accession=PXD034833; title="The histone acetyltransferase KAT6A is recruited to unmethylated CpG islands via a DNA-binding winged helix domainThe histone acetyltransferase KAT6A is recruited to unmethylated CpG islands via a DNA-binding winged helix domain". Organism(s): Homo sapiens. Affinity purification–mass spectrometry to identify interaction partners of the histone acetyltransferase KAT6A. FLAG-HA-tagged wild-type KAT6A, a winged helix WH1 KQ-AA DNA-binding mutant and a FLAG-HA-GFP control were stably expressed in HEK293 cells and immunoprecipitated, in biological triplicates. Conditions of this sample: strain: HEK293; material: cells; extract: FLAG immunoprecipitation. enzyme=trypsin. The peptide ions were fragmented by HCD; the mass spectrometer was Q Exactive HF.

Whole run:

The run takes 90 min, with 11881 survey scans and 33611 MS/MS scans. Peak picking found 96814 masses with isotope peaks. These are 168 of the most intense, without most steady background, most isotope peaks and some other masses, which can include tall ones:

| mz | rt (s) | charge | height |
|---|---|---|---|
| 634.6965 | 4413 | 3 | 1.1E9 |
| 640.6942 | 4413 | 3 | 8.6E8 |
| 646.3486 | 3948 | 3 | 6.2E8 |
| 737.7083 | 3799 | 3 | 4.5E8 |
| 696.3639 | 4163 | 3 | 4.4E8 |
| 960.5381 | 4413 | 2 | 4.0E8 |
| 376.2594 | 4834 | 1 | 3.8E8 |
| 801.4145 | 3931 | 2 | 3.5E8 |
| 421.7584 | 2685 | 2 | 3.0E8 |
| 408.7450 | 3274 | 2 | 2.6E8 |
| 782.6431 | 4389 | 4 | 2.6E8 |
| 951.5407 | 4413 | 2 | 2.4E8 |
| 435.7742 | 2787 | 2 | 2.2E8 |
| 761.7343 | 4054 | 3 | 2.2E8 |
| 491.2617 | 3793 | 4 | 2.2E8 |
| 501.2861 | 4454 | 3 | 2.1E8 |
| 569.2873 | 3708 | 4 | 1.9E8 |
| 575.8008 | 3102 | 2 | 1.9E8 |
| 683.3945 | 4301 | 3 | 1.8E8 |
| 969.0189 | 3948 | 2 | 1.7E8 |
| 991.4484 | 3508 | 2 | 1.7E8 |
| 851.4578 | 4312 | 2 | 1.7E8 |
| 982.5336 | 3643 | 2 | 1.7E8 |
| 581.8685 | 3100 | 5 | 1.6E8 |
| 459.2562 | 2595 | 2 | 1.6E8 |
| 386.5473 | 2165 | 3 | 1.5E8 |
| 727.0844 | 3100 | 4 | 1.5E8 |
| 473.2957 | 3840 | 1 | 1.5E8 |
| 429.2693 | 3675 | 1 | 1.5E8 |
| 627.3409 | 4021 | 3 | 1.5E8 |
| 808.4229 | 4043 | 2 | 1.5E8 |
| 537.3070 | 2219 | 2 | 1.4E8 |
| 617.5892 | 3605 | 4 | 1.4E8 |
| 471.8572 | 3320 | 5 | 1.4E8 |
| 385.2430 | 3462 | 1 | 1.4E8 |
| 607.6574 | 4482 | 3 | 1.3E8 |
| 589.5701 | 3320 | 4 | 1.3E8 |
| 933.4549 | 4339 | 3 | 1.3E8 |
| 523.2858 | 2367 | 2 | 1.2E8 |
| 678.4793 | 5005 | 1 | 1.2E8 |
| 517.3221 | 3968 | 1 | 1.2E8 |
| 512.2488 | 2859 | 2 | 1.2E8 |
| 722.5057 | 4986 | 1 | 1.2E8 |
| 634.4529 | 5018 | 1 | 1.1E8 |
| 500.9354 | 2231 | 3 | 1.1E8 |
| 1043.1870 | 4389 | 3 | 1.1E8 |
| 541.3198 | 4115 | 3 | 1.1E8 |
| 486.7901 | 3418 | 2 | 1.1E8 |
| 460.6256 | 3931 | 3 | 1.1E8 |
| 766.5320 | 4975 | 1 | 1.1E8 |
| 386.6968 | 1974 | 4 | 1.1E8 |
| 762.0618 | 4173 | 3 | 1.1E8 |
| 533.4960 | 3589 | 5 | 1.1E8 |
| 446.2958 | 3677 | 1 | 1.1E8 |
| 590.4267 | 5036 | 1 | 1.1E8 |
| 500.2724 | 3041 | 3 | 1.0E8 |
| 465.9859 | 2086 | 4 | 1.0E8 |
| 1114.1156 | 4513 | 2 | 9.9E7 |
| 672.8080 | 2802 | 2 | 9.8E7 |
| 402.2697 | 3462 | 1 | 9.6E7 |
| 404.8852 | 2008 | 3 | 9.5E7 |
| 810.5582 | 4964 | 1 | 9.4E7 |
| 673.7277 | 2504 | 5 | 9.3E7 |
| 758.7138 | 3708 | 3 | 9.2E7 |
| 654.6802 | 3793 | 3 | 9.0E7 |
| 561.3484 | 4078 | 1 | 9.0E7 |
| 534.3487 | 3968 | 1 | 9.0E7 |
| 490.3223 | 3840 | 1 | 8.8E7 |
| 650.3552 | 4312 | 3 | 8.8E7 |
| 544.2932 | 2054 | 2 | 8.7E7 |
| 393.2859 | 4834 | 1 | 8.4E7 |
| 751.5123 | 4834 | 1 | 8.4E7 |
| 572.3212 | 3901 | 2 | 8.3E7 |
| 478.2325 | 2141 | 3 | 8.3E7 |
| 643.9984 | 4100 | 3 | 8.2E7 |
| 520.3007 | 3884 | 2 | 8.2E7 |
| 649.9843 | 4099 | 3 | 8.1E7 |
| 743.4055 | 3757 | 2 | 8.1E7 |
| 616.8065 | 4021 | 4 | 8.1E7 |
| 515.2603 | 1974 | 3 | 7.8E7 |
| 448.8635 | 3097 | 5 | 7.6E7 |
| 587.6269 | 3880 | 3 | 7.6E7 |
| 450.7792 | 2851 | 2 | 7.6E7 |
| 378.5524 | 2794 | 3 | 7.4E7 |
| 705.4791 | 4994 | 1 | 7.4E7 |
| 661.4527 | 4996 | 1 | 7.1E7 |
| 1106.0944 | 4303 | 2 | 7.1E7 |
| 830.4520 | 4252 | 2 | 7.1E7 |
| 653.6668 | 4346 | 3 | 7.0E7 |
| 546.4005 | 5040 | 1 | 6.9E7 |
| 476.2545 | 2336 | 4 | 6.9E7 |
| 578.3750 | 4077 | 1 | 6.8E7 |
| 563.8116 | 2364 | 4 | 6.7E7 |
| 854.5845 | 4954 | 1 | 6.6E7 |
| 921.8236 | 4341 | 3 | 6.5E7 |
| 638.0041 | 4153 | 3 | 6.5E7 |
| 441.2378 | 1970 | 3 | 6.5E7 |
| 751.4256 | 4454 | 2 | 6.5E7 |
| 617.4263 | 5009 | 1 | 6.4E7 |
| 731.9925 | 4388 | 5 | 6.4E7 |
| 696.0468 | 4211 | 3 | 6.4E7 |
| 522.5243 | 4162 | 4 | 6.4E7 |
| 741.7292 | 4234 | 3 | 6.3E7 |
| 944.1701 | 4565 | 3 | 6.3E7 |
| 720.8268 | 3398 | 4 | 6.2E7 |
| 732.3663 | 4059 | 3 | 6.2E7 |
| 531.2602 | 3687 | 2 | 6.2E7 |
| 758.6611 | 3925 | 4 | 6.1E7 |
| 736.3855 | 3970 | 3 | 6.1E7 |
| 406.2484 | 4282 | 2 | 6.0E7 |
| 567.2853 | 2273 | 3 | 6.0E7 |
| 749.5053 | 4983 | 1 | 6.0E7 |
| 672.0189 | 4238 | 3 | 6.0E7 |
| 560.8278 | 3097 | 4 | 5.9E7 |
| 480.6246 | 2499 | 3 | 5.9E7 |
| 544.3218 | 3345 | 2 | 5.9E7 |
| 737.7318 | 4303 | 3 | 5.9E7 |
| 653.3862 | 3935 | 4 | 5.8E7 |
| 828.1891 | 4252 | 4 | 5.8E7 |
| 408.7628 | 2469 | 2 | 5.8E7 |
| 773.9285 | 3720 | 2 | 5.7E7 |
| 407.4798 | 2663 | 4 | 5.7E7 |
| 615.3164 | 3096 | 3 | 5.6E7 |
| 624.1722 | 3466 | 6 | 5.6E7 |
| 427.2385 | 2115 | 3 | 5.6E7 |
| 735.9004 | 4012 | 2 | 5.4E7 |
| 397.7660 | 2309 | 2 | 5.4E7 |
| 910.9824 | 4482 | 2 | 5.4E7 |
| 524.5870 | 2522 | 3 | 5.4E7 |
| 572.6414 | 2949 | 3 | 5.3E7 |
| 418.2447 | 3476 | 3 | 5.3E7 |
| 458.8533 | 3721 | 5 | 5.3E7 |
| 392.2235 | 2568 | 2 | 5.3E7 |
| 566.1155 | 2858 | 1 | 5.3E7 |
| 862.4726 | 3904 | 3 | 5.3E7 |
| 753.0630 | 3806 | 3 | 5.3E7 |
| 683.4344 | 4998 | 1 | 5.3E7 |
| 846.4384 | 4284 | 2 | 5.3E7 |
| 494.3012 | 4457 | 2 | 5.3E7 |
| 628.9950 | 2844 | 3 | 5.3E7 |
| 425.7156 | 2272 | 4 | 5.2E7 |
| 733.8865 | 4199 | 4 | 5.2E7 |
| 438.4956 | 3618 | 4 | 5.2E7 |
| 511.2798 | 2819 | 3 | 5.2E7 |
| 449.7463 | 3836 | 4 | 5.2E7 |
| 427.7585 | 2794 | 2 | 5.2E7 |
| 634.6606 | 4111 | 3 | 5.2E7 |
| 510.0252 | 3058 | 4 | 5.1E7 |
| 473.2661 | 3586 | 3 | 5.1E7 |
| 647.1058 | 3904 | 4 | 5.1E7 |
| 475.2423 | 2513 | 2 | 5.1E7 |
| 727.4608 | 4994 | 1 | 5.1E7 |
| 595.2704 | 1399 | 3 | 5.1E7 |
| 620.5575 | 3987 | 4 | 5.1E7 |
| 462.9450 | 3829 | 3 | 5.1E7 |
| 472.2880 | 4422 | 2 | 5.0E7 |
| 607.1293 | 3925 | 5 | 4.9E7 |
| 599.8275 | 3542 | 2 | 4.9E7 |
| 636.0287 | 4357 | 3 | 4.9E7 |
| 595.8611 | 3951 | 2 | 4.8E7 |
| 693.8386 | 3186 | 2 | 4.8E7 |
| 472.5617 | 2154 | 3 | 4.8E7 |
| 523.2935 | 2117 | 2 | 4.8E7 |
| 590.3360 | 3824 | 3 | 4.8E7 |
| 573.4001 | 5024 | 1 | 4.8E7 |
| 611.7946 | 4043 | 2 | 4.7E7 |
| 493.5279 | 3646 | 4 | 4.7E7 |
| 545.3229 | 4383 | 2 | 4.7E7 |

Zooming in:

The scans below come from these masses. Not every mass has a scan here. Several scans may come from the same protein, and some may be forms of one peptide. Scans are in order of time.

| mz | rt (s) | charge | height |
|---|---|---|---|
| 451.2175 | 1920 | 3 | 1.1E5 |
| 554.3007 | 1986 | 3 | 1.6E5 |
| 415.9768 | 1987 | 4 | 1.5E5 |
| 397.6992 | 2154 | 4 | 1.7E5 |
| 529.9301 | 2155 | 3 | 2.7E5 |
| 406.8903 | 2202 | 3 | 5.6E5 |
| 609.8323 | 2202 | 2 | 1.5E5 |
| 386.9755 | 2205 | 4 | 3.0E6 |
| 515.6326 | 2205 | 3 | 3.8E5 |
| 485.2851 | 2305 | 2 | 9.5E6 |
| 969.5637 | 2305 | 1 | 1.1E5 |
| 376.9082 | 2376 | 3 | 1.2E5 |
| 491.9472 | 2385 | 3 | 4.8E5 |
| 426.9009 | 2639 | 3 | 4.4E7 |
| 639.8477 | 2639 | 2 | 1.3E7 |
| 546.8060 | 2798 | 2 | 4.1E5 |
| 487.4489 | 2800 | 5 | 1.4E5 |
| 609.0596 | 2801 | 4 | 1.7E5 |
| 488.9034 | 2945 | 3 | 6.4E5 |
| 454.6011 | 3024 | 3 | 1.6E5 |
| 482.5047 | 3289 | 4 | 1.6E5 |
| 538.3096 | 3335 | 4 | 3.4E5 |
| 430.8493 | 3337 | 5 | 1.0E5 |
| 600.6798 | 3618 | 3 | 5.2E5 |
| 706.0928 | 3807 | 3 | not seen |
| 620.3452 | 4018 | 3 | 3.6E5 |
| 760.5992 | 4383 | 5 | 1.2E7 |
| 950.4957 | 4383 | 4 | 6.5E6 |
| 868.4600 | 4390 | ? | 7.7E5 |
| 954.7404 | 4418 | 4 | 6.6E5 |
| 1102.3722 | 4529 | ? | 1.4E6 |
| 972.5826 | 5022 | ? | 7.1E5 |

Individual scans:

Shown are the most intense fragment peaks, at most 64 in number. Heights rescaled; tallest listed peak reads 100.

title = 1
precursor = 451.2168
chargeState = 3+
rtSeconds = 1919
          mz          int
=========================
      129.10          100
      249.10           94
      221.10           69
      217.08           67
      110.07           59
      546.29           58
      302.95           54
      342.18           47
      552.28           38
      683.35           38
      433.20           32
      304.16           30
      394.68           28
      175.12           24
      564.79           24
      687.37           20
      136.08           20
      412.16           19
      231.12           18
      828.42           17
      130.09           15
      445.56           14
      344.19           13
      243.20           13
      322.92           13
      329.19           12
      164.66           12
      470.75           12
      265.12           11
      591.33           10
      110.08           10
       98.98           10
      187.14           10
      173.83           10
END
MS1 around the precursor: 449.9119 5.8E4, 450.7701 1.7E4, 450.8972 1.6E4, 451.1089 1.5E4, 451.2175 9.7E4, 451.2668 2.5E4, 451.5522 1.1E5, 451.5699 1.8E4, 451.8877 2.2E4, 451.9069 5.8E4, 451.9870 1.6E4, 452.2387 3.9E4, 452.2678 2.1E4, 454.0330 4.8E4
Marked peaks: 175.12: y1, 304.16: y2, 433.20: y3, 546.29: y4, 683.35: y5, 342.18: y5²⁺, 470.75: y7²⁺, 552.28: y8²⁺, 249.10: b2, 412.16: b3, 394.68: b6-H2O²⁺, 221.10: a2, 110.07: immonium H, 136.08: immonium Y
First choice: [Gln->pyro-Glu]-QHYEKHLEER
Estimated confidence: near certain, 99%
Source protein: Ensconsin (MAP7, Q14244)

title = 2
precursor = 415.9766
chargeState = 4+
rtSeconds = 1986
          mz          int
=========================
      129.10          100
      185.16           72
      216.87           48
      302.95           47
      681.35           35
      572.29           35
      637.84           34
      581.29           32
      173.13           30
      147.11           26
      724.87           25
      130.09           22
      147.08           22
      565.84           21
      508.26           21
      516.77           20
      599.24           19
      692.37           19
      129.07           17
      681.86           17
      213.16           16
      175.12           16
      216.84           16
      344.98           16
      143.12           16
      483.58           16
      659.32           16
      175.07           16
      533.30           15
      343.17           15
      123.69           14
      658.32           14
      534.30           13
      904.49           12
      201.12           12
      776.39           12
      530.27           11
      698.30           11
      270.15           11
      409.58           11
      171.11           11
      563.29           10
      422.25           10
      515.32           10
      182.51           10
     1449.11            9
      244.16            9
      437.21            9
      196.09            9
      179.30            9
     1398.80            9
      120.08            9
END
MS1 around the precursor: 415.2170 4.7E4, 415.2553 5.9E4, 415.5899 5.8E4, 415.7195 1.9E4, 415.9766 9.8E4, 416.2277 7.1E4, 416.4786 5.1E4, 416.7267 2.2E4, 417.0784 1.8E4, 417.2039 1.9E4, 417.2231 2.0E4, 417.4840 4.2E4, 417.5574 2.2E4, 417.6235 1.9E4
Marked peaks: 147.11: y1, 776.39: y6, 904.49: y7, 516.77: y8²⁺, 581.29: y9²⁺, 637.84: y10²⁺, 681.35: y11²⁺, 724.87: y12²⁺, 483.58: y12³⁺, 213.16: b2, 129.10: y1-H2O, 130.09: y1-NH3, 658.32: y5-NH3, 508.26: y8-NH3²⁺, 572.29: y9-H2O²⁺, 185.16: a2
First choice: VISSIEQKTERNEK
Estimated confidence: near certain, 99%
Source protein: 14-3-3 protein beta/alpha (YWHAB, P31946)

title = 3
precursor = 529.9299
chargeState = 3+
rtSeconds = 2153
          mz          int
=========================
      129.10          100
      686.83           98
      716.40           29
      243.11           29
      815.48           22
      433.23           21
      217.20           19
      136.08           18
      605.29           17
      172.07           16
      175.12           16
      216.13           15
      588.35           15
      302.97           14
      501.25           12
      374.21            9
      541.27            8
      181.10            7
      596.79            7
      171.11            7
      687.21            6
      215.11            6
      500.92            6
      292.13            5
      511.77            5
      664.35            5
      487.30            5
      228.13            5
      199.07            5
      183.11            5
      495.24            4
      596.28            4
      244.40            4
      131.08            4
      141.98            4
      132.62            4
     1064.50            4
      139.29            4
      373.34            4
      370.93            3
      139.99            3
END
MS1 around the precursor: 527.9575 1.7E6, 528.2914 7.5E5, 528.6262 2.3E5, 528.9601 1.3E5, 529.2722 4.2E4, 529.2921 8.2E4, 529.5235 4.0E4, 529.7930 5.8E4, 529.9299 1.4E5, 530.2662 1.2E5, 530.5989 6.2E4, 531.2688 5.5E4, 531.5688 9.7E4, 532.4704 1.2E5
Marked peaks: 175.12: y1, 433.23: y6²⁺, 541.27: y8²⁺, 605.29: y9²⁺, 686.83: y10²⁺, 500.92: y11³⁺, 216.13: b2, 1064.50: y8-NH3, 596.79: y9-NH3²⁺, 181.10: b3-H2O²⁺, 136.08: immonium Y
First choice: SKYQTDLYERER
Estimated confidence: very likely, 90%
Source protein: Peptidyl-prolyl cis-trans isomerase-like 4 (PPIL4, Q8WUA2)
Likely also present: NGAVQTIAQR [z=2] - 172.07: b2, 243.11: b3, 374.21: y3, 487.30: y4, 588.35: y5, 716.40: y6

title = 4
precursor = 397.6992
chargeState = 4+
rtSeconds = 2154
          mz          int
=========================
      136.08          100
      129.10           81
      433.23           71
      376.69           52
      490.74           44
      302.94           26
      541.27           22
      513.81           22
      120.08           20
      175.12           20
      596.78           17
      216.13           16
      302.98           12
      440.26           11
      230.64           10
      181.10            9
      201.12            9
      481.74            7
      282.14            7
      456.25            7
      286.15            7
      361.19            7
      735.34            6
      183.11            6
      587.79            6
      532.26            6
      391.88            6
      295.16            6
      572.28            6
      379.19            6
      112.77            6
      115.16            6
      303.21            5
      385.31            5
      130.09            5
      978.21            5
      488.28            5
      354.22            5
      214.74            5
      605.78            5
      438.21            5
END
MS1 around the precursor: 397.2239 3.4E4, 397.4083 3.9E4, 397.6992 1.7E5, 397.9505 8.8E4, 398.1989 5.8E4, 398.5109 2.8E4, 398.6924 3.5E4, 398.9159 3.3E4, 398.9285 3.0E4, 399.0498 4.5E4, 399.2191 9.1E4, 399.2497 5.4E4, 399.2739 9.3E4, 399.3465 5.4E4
The same neutral mass as scan 3, in a different charge state and at about the same time. Shared peaks include scan 3's b2, y1, y6²⁺ and y8²⁺.
Marked peaks: 175.12: y1, 230.64: y3²⁺, 295.16: y4²⁺, 376.69: y5²⁺, 433.23: y6²⁺, 490.74: y7²⁺, 541.27: y8²⁺, 216.13: b2, 379.19: b3, 286.15: y2-H2O, 572.28: y4-NH3, 735.34: y5-NH3, 481.74: y7-H2O²⁺, 532.26: y8-H2O²⁺, 596.78: y9-NH3²⁺, 361.19: b3-H2O, 181.10: b3-H2O²⁺, 136.08: immonium Y
First choice: SKYQTDLYERER
Estimated confidence: near certain, 99%
Source protein: Peptidyl-prolyl cis-trans isomerase-like 4 (PPIL4, Q8WUA2)

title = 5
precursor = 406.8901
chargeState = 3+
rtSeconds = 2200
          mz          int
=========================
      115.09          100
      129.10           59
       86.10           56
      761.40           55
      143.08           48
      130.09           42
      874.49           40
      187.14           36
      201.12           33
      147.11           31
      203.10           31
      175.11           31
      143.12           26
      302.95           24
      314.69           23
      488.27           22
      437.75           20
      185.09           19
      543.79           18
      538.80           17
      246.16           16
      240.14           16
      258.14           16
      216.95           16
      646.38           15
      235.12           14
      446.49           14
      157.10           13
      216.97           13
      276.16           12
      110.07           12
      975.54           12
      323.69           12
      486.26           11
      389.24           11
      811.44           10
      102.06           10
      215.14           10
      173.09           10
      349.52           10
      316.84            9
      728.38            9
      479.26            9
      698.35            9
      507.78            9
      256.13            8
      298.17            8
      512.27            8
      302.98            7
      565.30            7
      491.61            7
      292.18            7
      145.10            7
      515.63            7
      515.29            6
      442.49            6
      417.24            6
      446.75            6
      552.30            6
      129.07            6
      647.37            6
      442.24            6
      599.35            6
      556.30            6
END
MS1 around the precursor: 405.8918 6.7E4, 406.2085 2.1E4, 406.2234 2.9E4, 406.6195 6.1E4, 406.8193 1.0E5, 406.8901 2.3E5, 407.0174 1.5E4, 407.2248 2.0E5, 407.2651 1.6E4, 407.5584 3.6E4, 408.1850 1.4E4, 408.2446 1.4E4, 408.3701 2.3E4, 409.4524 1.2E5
Marked peaks: 147.11: y1, 276.16: y2, 389.24: y3, 646.38: y5, 323.69: y5²⁺, 761.40: y6, 874.49: y7, 437.75: y7²⁺, 975.54: y8, 488.27: y8²⁺, 538.80: y9²⁺, 143.08: b2, 129.10: y1-H2O, 130.09: y1-NH3, 258.14: y2-H2O, 314.69: y5-H2O²⁺, 479.26: y8-H2O²⁺, 565.30: y10-H2O²⁺, 115.09: a2, 145.10: int AT-CO, 173.09: int AT, 175.11: int TT-CO, 185.09: int TT-H2O, 187.14: int TL-CO, 203.10: int TT, 215.14: int TL, 486.26: int LDEK, 86.10: immonium L/I, 102.06: immonium E
First choice: AATTLDEKIEK
Estimated confidence: near certain, 99%
Source protein: Probable ATP-dependent RNA helicase DDX27 (DDX27, Q96GQ7)

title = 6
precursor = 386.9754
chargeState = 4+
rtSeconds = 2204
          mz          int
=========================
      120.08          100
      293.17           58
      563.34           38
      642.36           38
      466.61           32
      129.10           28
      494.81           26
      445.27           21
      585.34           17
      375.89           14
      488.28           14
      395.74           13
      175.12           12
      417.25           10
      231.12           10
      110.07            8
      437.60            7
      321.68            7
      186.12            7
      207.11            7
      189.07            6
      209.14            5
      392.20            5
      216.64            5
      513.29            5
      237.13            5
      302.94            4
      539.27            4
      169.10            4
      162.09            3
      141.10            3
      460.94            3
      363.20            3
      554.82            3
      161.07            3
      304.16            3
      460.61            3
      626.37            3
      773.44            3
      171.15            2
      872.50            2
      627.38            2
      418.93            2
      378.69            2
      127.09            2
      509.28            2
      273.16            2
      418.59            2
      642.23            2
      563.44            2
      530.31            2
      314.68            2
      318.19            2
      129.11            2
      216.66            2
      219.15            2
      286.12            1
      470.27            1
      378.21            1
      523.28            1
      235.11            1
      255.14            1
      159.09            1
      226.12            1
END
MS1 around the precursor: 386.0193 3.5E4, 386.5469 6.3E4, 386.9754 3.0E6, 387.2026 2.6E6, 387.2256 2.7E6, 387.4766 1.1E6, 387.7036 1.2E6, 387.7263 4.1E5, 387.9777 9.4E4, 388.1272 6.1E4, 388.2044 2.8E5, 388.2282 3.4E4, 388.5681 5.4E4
Marked peaks: 175.12: y1, 530.31: y4, 395.74: y6²⁺, 445.27: y7²⁺, 494.81: y8²⁺, 563.34: y9²⁺, 375.89: y9³⁺, 627.38: y10²⁺, 418.59: y10³⁺, 437.60: y11³⁺, 466.61: y12³⁺, 235.11: b2, 378.21: b7²⁺, 513.29: y4-NH3, 626.37: y5-NH3, 773.44: y6-NH3, 872.50: y7-NH3, 554.82: y9-NH3²⁺, 539.27: b5-H2O, 207.11: a2, 186.12: int GK, 209.14: int HV-CO, 237.13: int HV, 255.14: int SGK-H2O, 273.16: int SGK, 110.07: immonium H, 120.08: immonium F, 129.11: immonium R, 418.93: y10³⁺ isotope
First choice: FSGKHVVFIAQRR
Estimated confidence: near certain, 99%
Source protein: Small ribosomal subunit protein eS7 (RPS7, P62081)
Likely also present: MGPAIER [z=2] - 189.07: b2, 286.12: b3, 304.16: y2, 417.25: y3, 488.28: y4, 585.34: y5, 642.36: y6

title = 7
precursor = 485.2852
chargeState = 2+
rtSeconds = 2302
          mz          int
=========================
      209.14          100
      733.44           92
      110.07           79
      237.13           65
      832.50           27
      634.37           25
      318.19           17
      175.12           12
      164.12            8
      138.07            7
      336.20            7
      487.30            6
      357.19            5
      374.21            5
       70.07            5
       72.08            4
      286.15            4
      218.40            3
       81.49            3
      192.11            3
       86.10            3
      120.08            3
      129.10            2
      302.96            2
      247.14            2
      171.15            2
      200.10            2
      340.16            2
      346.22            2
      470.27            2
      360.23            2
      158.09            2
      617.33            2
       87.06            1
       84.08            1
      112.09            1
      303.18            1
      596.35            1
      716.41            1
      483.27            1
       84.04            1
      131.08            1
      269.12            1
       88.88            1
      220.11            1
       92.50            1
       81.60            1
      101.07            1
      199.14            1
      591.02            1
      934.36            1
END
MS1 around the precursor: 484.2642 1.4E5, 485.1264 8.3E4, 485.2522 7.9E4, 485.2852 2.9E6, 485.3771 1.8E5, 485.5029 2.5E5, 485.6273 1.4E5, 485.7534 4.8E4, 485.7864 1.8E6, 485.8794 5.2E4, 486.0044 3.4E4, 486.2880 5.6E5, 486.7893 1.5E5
Marked peaks: 175.12: y1, 303.18: y2, 374.21: y3, 487.30: y4, 634.37: y5, 733.44: y6, 832.50: y7, 237.13: b2, 336.20: b3, 483.27: b4, 596.35: b5, 158.09: y1-NH3, 286.15: y2-NH3, 357.19: y3-NH3, 470.27: y4-NH3, 716.41: y6-NH3, 318.19: b3-H2O, 209.14: a2, 171.15: int VV-CO, 199.14: int VV, 200.10: int AQ, 247.14: int VF, 346.22: int VVF, 360.23: int VFI, 72.08: immonium V, 84.04: immonium Q-NH3, 86.10: immonium L/I, 101.07: immonium Q, 110.07: immonium H, 112.09: immonium R-NH3, 120.08: immonium F
First choice: HVVFIAQR
Estimated confidence: near certain, 99%
Source protein: Small ribosomal subunit protein eS7 (RPS7, P62081)

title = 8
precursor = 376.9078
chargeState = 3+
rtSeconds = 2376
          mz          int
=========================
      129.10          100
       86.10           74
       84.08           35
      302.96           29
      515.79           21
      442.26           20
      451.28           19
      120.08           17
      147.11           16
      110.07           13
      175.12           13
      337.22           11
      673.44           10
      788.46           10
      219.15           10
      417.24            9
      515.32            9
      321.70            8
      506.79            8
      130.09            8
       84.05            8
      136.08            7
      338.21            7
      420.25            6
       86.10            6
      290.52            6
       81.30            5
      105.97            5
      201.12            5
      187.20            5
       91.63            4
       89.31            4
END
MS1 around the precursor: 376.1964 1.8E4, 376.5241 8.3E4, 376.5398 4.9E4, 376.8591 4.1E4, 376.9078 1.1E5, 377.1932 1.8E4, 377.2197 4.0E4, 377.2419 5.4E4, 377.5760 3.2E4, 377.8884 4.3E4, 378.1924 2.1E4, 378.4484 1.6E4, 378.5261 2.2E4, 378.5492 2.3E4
Marked peaks: 147.11: y1, 673.44: y6, 337.22: y6²⁺, 788.46: y7, 451.28: y8²⁺, 515.32: y9²⁺, 129.10: y1-H2O, 130.09: y1-NH3, 442.26: y8-H2O²⁺, 84.08: immonium K-NH3, 86.10: immonium L/I
First choice: VKLDGSRLIK
Estimated confidence: near certain, 99%
Source protein: Small ribosomal subunit protein eS7 (RPS7, P62081)

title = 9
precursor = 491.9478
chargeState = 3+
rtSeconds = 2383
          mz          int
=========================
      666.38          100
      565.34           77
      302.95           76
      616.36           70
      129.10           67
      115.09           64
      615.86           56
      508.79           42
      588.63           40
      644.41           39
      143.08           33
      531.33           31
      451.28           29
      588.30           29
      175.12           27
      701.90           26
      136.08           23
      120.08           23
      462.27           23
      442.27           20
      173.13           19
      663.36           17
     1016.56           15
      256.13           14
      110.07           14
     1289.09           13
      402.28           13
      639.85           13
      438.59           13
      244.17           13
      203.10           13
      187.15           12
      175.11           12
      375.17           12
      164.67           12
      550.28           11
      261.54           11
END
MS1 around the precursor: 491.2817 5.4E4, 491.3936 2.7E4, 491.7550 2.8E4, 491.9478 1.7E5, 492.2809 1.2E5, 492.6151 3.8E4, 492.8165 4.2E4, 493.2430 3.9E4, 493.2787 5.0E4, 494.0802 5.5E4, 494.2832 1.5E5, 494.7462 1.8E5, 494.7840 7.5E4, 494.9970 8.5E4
Against scan 5, the neutral mass is about 255.17 Da heavier. Shared peaks include that scan's b2. Moved by the same mass, divided by the ion's charge: scan 5's y1 to 402.28 (y3 here), y2 to 531.33 (y4 here), y3 to 644.41 (y5 here), y5²⁺ to 451.28 (y7²⁺ here), y7²⁺ to 565.34 (y9²⁺ here).
Marked peaks: 175.12: y1, 402.28: y3, 531.33: y4, 644.41: y5, 451.28: y7²⁺, 508.79: y8²⁺, 565.34: y9²⁺, 615.86: y10²⁺, 666.38: y11²⁺, 701.90: y12²⁺, 143.08: b2, 442.27: y7-H2O²⁺, 115.09: a2, 203.10: int TT, 616.36: y10²⁺ isotope
First choice: AATTLDEKIEKVR
Estimated confidence: near certain, 99%
Source protein: Probable ATP-dependent RNA helicase DDX27 (DDX27, Q96GQ7)

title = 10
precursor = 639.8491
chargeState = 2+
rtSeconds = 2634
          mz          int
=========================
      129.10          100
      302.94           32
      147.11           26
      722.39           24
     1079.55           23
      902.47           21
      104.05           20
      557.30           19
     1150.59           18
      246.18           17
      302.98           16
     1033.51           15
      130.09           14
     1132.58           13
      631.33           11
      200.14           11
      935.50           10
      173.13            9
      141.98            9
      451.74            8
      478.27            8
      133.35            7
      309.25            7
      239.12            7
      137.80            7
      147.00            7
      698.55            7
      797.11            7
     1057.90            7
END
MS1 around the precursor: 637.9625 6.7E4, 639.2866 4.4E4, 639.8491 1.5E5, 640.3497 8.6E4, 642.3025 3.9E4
Marked peaks: 147.11: y1, 246.18: y2, 1079.55: y9, 1150.59: y10, 200.14: b2, 1033.51: b9, 1132.58: b10, 129.10: y1-H2O, 130.09: y1-NH3, 631.33: p-NH3²⁺, 104.05: immonium M
First choice: KAM[Oxidation]AM[Oxidation]KKDPVK
Estimated confidence: very likely, 85%
Other candidates: KAM[Oxidation]AM[Oxidation]KKPDVK - long shot, 5%
The order of two neighbouring residues is in doubt.
Source protein: Heterogeneous nuclear ribonucleoprotein A/B (HNRNPAB, Q99729)

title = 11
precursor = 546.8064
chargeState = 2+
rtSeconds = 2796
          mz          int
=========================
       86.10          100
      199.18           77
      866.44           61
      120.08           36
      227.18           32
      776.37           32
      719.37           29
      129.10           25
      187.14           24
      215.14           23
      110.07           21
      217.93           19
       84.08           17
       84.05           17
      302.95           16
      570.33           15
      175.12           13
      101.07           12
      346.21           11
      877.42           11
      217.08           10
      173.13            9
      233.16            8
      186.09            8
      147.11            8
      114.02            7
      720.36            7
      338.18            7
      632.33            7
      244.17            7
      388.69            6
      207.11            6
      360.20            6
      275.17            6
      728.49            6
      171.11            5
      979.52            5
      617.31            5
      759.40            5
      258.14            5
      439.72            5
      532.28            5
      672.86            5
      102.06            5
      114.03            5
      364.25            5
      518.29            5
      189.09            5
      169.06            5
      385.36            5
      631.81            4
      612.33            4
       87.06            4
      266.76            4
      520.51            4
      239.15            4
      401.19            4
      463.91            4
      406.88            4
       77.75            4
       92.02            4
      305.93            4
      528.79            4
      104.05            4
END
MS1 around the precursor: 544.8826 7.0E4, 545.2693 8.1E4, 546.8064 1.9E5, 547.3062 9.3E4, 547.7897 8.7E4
Marked peaks: 147.11: y1, 275.17: y2, 346.21: y3, 518.29: y5, 632.33: y6, 719.37: y7, 866.44: y8, 979.52: y9, 227.18: b2, 129.10: y1-H2O, 258.14: y2-NH3, 199.18: a2, 84.05: immonium Q-NH3, 84.08: immonium K-NH3, 86.10: immonium L/I, 87.06: immonium N, 101.07: immonium Q, 120.08: immonium F
First choice: LLFSNTAAQK
Estimated confidence: near certain, 99%
Source protein: Paired amphipathic helix protein Sin3a (SIN3A, Q96ST3)

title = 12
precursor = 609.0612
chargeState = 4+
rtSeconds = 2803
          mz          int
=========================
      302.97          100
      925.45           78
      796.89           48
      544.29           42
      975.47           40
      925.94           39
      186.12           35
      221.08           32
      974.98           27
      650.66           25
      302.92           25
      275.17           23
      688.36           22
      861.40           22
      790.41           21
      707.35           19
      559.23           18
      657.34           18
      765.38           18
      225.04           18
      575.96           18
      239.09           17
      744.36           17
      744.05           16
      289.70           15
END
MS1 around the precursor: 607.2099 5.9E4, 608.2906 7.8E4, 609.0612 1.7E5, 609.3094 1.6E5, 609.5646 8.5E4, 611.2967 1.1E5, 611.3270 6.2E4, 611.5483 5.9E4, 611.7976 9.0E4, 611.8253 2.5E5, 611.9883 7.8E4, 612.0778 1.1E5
Marked peaks: 790.41: y6, 796.89: y12²⁺, 861.40: y13²⁺, 925.45: y14²⁺, 974.98: y15²⁺, 186.12: b2, 975.47: y15²⁺ isotope
First choice: GKEAVVQEPERSWFQTKEER
Estimated confidence: very likely, 90%
Source protein: Probable ATP-dependent RNA helicase DDX27 (DDX27, Q96GQ7)

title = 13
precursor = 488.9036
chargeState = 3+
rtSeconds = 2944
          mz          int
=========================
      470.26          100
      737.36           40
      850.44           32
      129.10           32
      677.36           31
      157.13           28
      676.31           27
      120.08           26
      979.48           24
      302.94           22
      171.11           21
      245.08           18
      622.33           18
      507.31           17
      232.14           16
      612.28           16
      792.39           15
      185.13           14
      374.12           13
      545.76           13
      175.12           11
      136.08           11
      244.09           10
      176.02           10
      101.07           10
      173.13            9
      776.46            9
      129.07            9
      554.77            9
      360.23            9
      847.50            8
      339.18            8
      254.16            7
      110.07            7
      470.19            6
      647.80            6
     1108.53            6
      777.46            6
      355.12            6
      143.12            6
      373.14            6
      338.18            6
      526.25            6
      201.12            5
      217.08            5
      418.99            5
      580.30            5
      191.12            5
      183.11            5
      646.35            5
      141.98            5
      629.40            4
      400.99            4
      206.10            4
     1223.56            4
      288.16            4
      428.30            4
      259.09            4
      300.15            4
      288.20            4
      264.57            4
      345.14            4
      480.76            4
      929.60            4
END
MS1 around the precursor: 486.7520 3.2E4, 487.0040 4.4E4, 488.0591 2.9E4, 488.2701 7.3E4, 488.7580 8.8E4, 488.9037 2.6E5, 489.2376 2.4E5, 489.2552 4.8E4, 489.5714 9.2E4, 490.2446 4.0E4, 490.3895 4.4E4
Marked peaks: 175.12: y1, 232.14: y2, 360.23: y3, 507.31: y4, 254.16: y4²⁺, 622.33: y5, 737.36: y6, 850.44: y7, 979.48: y8, 1108.53: y9, 554.77: y9²⁺, 1223.56: y10, 612.28: y10²⁺, 647.80: y11²⁺, 676.31: y12²⁺, 171.11: b2, 545.76: y9-H2O²⁺, 143.12: a2, 244.09: int GAD, 373.14: int GADE, 374.12: int DEE, 120.08: immonium F
First choice: IGADEEIDDFKGR
Estimated confidence: near certain, 99%
Source protein: Peptidyl-prolyl cis-trans isomerase-like 4 (PPIL4, Q8WUA2)

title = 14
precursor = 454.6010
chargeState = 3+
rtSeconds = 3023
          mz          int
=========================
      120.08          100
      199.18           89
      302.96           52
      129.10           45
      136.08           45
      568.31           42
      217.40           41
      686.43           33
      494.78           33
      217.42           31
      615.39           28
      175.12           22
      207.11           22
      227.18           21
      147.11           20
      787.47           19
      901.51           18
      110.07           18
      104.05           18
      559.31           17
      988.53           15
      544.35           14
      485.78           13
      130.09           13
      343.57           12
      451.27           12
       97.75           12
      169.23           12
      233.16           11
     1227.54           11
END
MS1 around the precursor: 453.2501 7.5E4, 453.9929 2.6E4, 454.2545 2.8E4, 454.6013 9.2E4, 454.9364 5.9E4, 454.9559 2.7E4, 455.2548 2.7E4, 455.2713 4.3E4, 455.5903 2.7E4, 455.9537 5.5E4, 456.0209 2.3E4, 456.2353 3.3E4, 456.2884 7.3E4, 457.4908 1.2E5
Against scan 11, this peptide measures about 269.18 Da heavier. Shared peaks include scan 11's b2. Shifted by that mass: scan 11's y2 to 544.35 (y4 here), y3 to 615.39 (y5 here), y5 to 787.47 (y7 here), y6 to 901.51 (y8 here).
Marked peaks: 175.12: y1, 544.35: y4, 615.39: y5, 686.43: y6, 787.47: y7, 901.51: y8, 451.27: y8²⁺, 494.78: y9²⁺, 568.31: y10²⁺, 227.18: b2, 485.78: y9-H2O²⁺, 559.31: y10-H2O²⁺, 199.18: a2, 120.08: immonium F
First choice: LLFSNTAAQKLR
Estimated confidence: near certain, 99%
Source protein: Paired amphipathic helix protein Sin3a (SIN3A, Q96ST3)

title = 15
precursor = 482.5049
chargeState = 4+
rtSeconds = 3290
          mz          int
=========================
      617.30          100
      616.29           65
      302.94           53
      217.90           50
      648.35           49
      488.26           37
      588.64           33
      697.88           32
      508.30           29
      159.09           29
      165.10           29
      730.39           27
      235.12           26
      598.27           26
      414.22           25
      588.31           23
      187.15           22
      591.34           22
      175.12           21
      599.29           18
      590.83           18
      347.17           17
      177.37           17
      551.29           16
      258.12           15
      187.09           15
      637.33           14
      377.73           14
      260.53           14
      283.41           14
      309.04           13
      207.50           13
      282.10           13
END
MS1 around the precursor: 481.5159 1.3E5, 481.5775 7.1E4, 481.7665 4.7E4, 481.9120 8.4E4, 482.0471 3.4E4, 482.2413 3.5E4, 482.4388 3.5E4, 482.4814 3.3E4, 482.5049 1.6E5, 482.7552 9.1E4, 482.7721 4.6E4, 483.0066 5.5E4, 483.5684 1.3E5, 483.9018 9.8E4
Marked peaks: 175.12: y1, 508.30: y4, 637.33: y5, 590.83: y9²⁺, 648.35: y10²⁺, 697.88: y11²⁺, 551.29: y13³⁺, 347.17: b3, 258.12: b2-H2O, 159.09: immonium W, 591.34: y9²⁺ isotope
First choice: FQAWVDKWTKEHVPR
Estimated confidence: near certain, 99%
Source protein: Paired amphipathic helix protein Sin3a (SIN3A, Q96ST3)

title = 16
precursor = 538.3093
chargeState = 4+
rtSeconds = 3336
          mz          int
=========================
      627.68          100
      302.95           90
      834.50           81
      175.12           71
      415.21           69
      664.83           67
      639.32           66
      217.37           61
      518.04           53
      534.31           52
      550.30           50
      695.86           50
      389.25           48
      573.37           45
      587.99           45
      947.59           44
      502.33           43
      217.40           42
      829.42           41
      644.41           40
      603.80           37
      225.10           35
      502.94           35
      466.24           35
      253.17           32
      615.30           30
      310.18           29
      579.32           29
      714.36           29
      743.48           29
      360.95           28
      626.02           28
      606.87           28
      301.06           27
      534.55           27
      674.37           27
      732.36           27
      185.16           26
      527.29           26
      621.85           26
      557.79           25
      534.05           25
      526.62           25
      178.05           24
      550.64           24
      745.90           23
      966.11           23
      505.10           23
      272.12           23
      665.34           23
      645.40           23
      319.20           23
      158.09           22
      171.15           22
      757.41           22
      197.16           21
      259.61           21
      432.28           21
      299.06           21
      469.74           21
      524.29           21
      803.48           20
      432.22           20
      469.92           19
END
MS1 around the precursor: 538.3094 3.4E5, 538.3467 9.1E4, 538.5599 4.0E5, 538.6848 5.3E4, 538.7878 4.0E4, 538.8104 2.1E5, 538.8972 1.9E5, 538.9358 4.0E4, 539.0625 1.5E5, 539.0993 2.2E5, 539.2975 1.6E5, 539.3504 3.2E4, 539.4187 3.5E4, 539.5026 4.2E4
Marked peaks: 175.12: y1, 389.25: y3, 502.33: y4, 573.37: y5, 644.41: y6, 743.48: y7, 606.87: y11²⁺, 757.41: y14²⁺, 627.68: y17³⁺, 319.20: b5²⁺, 469.74: b8²⁺, 432.22: b11³⁺, 469.92: b12³⁺, 502.94: b13³⁺, 526.62: b14³⁺, 550.30: b15³⁺, 587.99: b16³⁺, 158.09: y1-NH3, 253.17: b2-NH3, 603.80: b10-NH3²⁺, 639.32: b11-NH3²⁺, 695.86: b12-NH3²⁺, 534.05: p-NH3⁴⁺, 534.31: p-NH3⁴⁺ isotope, 534.55: p-NH3⁴⁺ 2nd isotope
First choice: IRPNREGDREAIVAALLTR
Estimated confidence: near certain, 99%
Source protein: Probable ATP-dependent RNA helicase DDX27 (DDX27, Q96GQ7)

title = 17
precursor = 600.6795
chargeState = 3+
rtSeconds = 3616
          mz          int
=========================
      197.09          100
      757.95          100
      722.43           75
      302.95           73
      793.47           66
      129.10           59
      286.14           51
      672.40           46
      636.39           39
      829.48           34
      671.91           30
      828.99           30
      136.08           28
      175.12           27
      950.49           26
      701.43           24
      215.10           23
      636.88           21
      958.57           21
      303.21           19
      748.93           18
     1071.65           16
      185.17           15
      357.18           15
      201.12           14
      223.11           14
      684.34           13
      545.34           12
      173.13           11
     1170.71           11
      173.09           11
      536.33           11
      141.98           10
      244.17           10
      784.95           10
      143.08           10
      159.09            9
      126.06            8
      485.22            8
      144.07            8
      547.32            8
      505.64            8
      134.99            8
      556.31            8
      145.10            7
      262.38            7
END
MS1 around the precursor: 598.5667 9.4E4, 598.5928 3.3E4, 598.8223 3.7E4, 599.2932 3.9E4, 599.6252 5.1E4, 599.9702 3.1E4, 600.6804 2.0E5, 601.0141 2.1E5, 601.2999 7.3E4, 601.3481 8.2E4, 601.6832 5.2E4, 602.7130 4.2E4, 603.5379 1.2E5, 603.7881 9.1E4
Marked peaks: 175.12: y1, 303.21: y2, 545.34: y4, 701.43: y6, 958.57: y8, 1071.65: y9, 536.33: y9²⁺, 636.39: y11²⁺, 671.91: y12²⁺, 722.43: y13²⁺, 757.95: y14²⁺, 505.64: y14³⁺, 793.47: y15²⁺, 828.99: y16²⁺, 144.07: b1, 215.10: b2, 286.14: b3, 357.18: b4, 784.95: y15-NH3²⁺, 197.09: b2-H2O, 143.08: int AA, 145.10: int AT-CO, 173.09: int AT, 173.13: int TV-CO, 201.12: int TV, 829.48: y16²⁺ isotope
First choice: [Acetyl]-TAAATATVLKEGVLEKR
Estimated confidence: near certain, 99%
Source protein: Pleckstrin homology-like domain family A member 3 (PHLDA3, Q9Y5J5)

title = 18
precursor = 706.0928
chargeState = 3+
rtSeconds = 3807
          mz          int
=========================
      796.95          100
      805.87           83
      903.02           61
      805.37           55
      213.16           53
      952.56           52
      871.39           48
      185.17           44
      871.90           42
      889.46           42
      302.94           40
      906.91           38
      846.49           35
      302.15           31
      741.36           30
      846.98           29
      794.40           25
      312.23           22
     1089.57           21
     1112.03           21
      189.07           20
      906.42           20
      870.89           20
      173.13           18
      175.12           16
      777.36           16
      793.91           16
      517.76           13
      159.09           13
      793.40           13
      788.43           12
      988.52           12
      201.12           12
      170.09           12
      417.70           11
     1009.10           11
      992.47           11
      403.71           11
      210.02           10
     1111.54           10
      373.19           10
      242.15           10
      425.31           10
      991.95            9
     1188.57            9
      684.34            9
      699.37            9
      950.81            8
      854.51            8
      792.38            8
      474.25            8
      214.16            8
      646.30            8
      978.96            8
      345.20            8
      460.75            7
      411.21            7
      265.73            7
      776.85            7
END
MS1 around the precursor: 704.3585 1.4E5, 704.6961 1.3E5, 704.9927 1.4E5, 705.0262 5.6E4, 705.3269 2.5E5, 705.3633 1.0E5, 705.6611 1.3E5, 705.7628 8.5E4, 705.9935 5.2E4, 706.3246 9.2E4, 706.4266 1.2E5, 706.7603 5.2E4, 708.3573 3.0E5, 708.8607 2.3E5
Marked peaks: 175.12: y1, 796.95: y14²⁺, 846.49: y15²⁺, 903.02: y16²⁺, 952.56: y17²⁺, 1009.10: y18²⁺, 213.16: b2, 312.23: b3, 425.31: b4, 788.43: y14-NH3²⁺, 185.17: a2
First choice: VLVLVPTRELGIQVHSVTR
Estimated confidence: very likely, 90%
Source protein: Probable ATP-dependent RNA helicase DDX27 (DDX27, Q96GQ7)

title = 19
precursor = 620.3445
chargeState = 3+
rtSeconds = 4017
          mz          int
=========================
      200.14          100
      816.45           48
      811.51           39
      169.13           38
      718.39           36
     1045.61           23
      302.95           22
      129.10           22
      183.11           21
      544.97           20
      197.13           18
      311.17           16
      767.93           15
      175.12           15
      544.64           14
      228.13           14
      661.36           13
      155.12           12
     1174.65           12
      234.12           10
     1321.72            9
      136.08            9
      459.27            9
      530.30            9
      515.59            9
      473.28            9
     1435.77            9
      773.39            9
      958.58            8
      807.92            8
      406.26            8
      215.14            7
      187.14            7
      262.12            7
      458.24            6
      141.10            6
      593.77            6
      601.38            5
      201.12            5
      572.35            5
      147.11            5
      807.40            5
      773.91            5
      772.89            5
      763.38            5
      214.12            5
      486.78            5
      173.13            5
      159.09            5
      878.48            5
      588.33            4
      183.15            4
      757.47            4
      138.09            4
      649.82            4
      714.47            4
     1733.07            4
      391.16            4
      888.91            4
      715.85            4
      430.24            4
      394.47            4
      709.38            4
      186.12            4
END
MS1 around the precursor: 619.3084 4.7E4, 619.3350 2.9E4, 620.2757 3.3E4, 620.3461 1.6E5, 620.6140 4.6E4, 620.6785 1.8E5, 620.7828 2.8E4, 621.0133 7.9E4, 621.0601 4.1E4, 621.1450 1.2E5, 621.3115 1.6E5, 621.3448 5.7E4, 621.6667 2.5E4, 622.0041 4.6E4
Marked peaks: 175.12: y1, 473.28: y4, 601.38: y5, 811.51: y7, 406.26: y7²⁺, 958.58: y8, 1045.61: y9, 1174.65: y10, 1321.72: y11, 661.36: y11²⁺, 1435.77: y12, 718.39: y12²⁺, 767.93: y13²⁺, 816.45: y14²⁺, 544.64: y14³⁺, 228.13: b2, 709.38: y12-H2O²⁺, 200.14: a2, 169.13: int PV-CO, 186.12: int VN-CO, 197.13: int PV, 214.12: int VN, 234.12: int NF-CO, 262.12: int NF, 311.17: int PVN, 391.16: int NFE, 458.24: int PVNF, 544.97: y14³⁺ isotope
First choice: NLPVNFESFPLKQVAR
Estimated confidence: near certain, 99%
Source protein: Isoform 3 of Double-stranded RNA-binding protein Staufen homolog 1 (STAU1, O95793-3)

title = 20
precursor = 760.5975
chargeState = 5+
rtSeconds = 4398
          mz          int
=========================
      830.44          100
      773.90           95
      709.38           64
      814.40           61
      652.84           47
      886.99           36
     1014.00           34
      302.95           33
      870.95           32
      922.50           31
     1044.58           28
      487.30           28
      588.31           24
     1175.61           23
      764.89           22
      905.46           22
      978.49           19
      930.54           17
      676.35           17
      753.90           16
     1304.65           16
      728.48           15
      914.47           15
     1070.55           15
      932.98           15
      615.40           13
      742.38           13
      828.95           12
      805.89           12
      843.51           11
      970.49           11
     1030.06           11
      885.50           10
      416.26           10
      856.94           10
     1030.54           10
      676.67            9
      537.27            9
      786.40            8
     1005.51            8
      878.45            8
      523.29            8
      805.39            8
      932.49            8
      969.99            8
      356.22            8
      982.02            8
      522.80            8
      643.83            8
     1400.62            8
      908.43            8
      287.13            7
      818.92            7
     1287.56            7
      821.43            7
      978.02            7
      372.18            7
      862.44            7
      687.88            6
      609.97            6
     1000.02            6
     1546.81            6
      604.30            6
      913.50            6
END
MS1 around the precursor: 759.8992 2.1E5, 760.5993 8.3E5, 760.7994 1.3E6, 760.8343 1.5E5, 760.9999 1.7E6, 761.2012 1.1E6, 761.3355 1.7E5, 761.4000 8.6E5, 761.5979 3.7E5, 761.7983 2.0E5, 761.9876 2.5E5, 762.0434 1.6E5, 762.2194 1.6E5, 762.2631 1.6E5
Marked peaks: 416.26: y3, 487.30: y4, 615.40: y5, 728.48: y6, 843.51: y7, 930.54: y8, 1044.58: y9, 522.80: y9²⁺, 1175.61: y10, 588.31: y10²⁺, 1304.65: y11, 652.84: y11²⁺, 709.38: y12²⁺, 1546.81: y13, 773.90: y13²⁺, 830.44: y14²⁺, 886.99: y15²⁺, 922.50: y16²⁺, 1030.06: y18²⁺, 742.38: b13²⁺, 814.40: b15²⁺, 870.95: b16²⁺, 914.47: b17²⁺, 609.97: b17³⁺, 978.49: b18²⁺, 1014.00: b19²⁺, 676.35: b19³⁺, 1070.55: b20²⁺, 643.83: y11-H2O²⁺, 764.89: y13-H2O²⁺, 821.43: y14-H2O²⁺, 978.02: y17-NH3²⁺, 805.39: b15-H2O²⁺, 805.89: b15-NH3²⁺, 862.44: b16-NH3²⁺, 905.46: b17-H2O²⁺, 969.99: b18-NH3²⁺, 1005.51: b19-NH3²⁺, 287.13: int SQA, 356.22: int LLE, 372.18: int ELE, 523.29: y9²⁺ isotope, 970.49: b18-NH3²⁺ isotope
First choice: IVKPNGEKPDEFESGISQALLELEMNSDLKAQLR
Estimated confidence: near certain, 99%
Source protein: Small ribosomal subunit protein eS7 (RPS7, P62081)

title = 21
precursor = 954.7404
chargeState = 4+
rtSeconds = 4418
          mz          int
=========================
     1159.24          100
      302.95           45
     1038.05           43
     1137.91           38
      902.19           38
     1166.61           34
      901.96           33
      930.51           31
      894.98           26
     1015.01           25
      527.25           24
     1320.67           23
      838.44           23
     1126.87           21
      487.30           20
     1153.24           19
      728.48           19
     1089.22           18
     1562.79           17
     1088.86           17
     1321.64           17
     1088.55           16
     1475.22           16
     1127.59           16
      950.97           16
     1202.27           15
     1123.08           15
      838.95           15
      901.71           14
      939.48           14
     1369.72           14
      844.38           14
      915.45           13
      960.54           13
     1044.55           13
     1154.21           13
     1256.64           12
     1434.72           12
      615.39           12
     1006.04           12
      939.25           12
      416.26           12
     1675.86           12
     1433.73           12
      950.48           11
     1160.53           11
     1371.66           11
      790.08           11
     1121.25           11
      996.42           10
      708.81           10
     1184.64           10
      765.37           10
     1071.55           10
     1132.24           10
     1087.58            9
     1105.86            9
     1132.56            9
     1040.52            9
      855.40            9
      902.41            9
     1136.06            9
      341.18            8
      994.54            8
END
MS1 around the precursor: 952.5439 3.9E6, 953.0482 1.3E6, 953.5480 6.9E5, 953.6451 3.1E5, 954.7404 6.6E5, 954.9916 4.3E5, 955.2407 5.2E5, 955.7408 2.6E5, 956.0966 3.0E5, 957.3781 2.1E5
Compared with scan 20, the neutral mass is about 16.98 Da heavier. Shared peaks include scan 20's y3, y4, y5 and y6.
Marked peaks: 416.26: y3, 487.30: y4, 615.39: y5, 728.48: y6, 1320.67: y11, 1433.73: y12, 1562.79: y13, 1675.86: y14, 838.44: y14²⁺, 894.98: y15²⁺, 930.51: y16²⁺, 994.54: y17²⁺, 1038.05: y18²⁺, 1123.08: y20²⁺, 1166.61: y21²⁺, 1475.22: y26²⁺, 1088.55: y29³⁺, 1126.87: y30³⁺, 1159.24: y31³⁺, 901.71: y32⁴⁺, 1127.59: b21²⁺, 1006.04: y18-CH4SO²⁺, 1434.72: b26-H2O²⁺, 950.48: p-NH3⁴⁺, 341.18: int KPN[Deamidated], 527.25: int PN[Deamidated]GEK, 901.96: y32⁴⁺ isotope
First choice: IVKPN[Deamidated]GEKPDEFESGISQALLELEM[Oxidation]NSDLKAQLR
Estimated confidence: likely, 80%
Source protein: Small ribosomal subunit protein eS7 (RPS7, P62081), if the peptide is right

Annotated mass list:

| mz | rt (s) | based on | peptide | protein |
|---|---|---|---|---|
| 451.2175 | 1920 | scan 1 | [Gln->pyro-Glu]-QHYEKHLEER | MAP7 |
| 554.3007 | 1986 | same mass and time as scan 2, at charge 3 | VISSIEQKTERNEK | YWHAB |
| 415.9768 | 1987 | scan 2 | VISSIEQKTERNEK | YWHAB |
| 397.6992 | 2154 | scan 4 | SKYQTDLYERER | PPIL4 |
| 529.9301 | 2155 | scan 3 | SKYQTDLYERER | PPIL4 |
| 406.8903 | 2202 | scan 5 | AATTLDEKIEK | DDX27 |
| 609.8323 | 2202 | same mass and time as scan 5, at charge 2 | AATTLDEKIEK | DDX27 |
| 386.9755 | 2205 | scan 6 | FSGKHVVFIAQRR | RPS7 |
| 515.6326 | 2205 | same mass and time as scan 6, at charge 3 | FSGKHVVFIAQRR | RPS7 |
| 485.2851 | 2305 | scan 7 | HVVFIAQR | RPS7 |
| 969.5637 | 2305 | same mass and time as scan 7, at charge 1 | HVVFIAQR | RPS7 |
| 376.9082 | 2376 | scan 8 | VKLDGSRLIK | RPS7 |
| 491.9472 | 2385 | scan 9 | AATTLDEKIEKVR | DDX27 |
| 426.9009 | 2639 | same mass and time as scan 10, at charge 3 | KAM[Oxidation]AM[Oxidation]KKDPVK | HNRNPAB |
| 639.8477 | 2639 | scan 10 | KAM[Oxidation]AM[Oxidation]KKDPVK | HNRNPAB |
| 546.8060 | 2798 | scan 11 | LLFSNTAAQK | SIN3A |
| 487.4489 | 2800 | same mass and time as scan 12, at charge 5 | GKEAVVQEPERSWFQTKEER | DDX27 |
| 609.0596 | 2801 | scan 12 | GKEAVVQEPERSWFQTKEER | DDX27 |
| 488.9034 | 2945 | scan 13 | IGADEEIDDFKGR | PPIL4 |
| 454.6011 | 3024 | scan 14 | LLFSNTAAQKLR | SIN3A |
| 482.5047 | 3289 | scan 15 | FQAWVDKWTKEHVPR | SIN3A |
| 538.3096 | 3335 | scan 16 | IRPNREGDREAIVAALLTR | DDX27 |
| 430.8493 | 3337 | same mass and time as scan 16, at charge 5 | IRPNREGDREAIVAALLTR | DDX27 |
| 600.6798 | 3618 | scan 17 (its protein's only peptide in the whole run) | [Acetyl]-TAAATATVLKEGVLEKR | PHLDA3 (rests on one peptide) |
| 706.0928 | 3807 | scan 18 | VLVLVPTRELGIQVHSVTR | DDX27 |
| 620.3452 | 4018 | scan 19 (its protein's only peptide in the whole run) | NLPVNFESFPLKQVAR | STAU1 (rests on one peptide) |
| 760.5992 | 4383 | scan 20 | IVKPNGEKPDEFESGISQALLELEMNSDLKAQLR | RPS7 |
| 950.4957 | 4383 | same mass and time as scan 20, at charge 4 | IVKPNGEKPDEFESGISQALLELEMNSDLKAQLR | RPS7 |
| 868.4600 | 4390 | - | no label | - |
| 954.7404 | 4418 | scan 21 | IVKPN[Deamidated]GEKPDEFESGISQALLELEM[Oxidation]NSDLKAQLR (uncertain) | RPS7, if the peptide is right |
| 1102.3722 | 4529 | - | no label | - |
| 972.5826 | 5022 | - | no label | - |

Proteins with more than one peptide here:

- Scans 3, 4 and 13: 2 peptides of Peptidyl-prolyl cis-trans isomerase-like 4 (PPIL4, Q8WUA2). These scans cover residues 191-203 and 459-470 of its 492 residues.
- Scans 5, 9, 12, 16 and 18: 5 peptides of Probable ATP-dependent RNA helicase DDX27 (DDX27, Q96GQ7). These scans cover residues 82-94, 261-279, 411-429 and 609-628 of its 765 residues.
- Scans 6, 7, 8 and 20: 4 peptides of Small ribosomal subunit protein eS7 (RPS7, P62081). These scans cover residues 8-41, 87-99 and 146-155 of its 194 residues. Scan 21 may belong here too.
- Scans 11, 14 and 15: 3 peptides of Paired amphipathic helix protein Sin3a (SIN3A, Q96ST3). These scans cover residues 866-877 and 1210-1224 of its 1273 residues.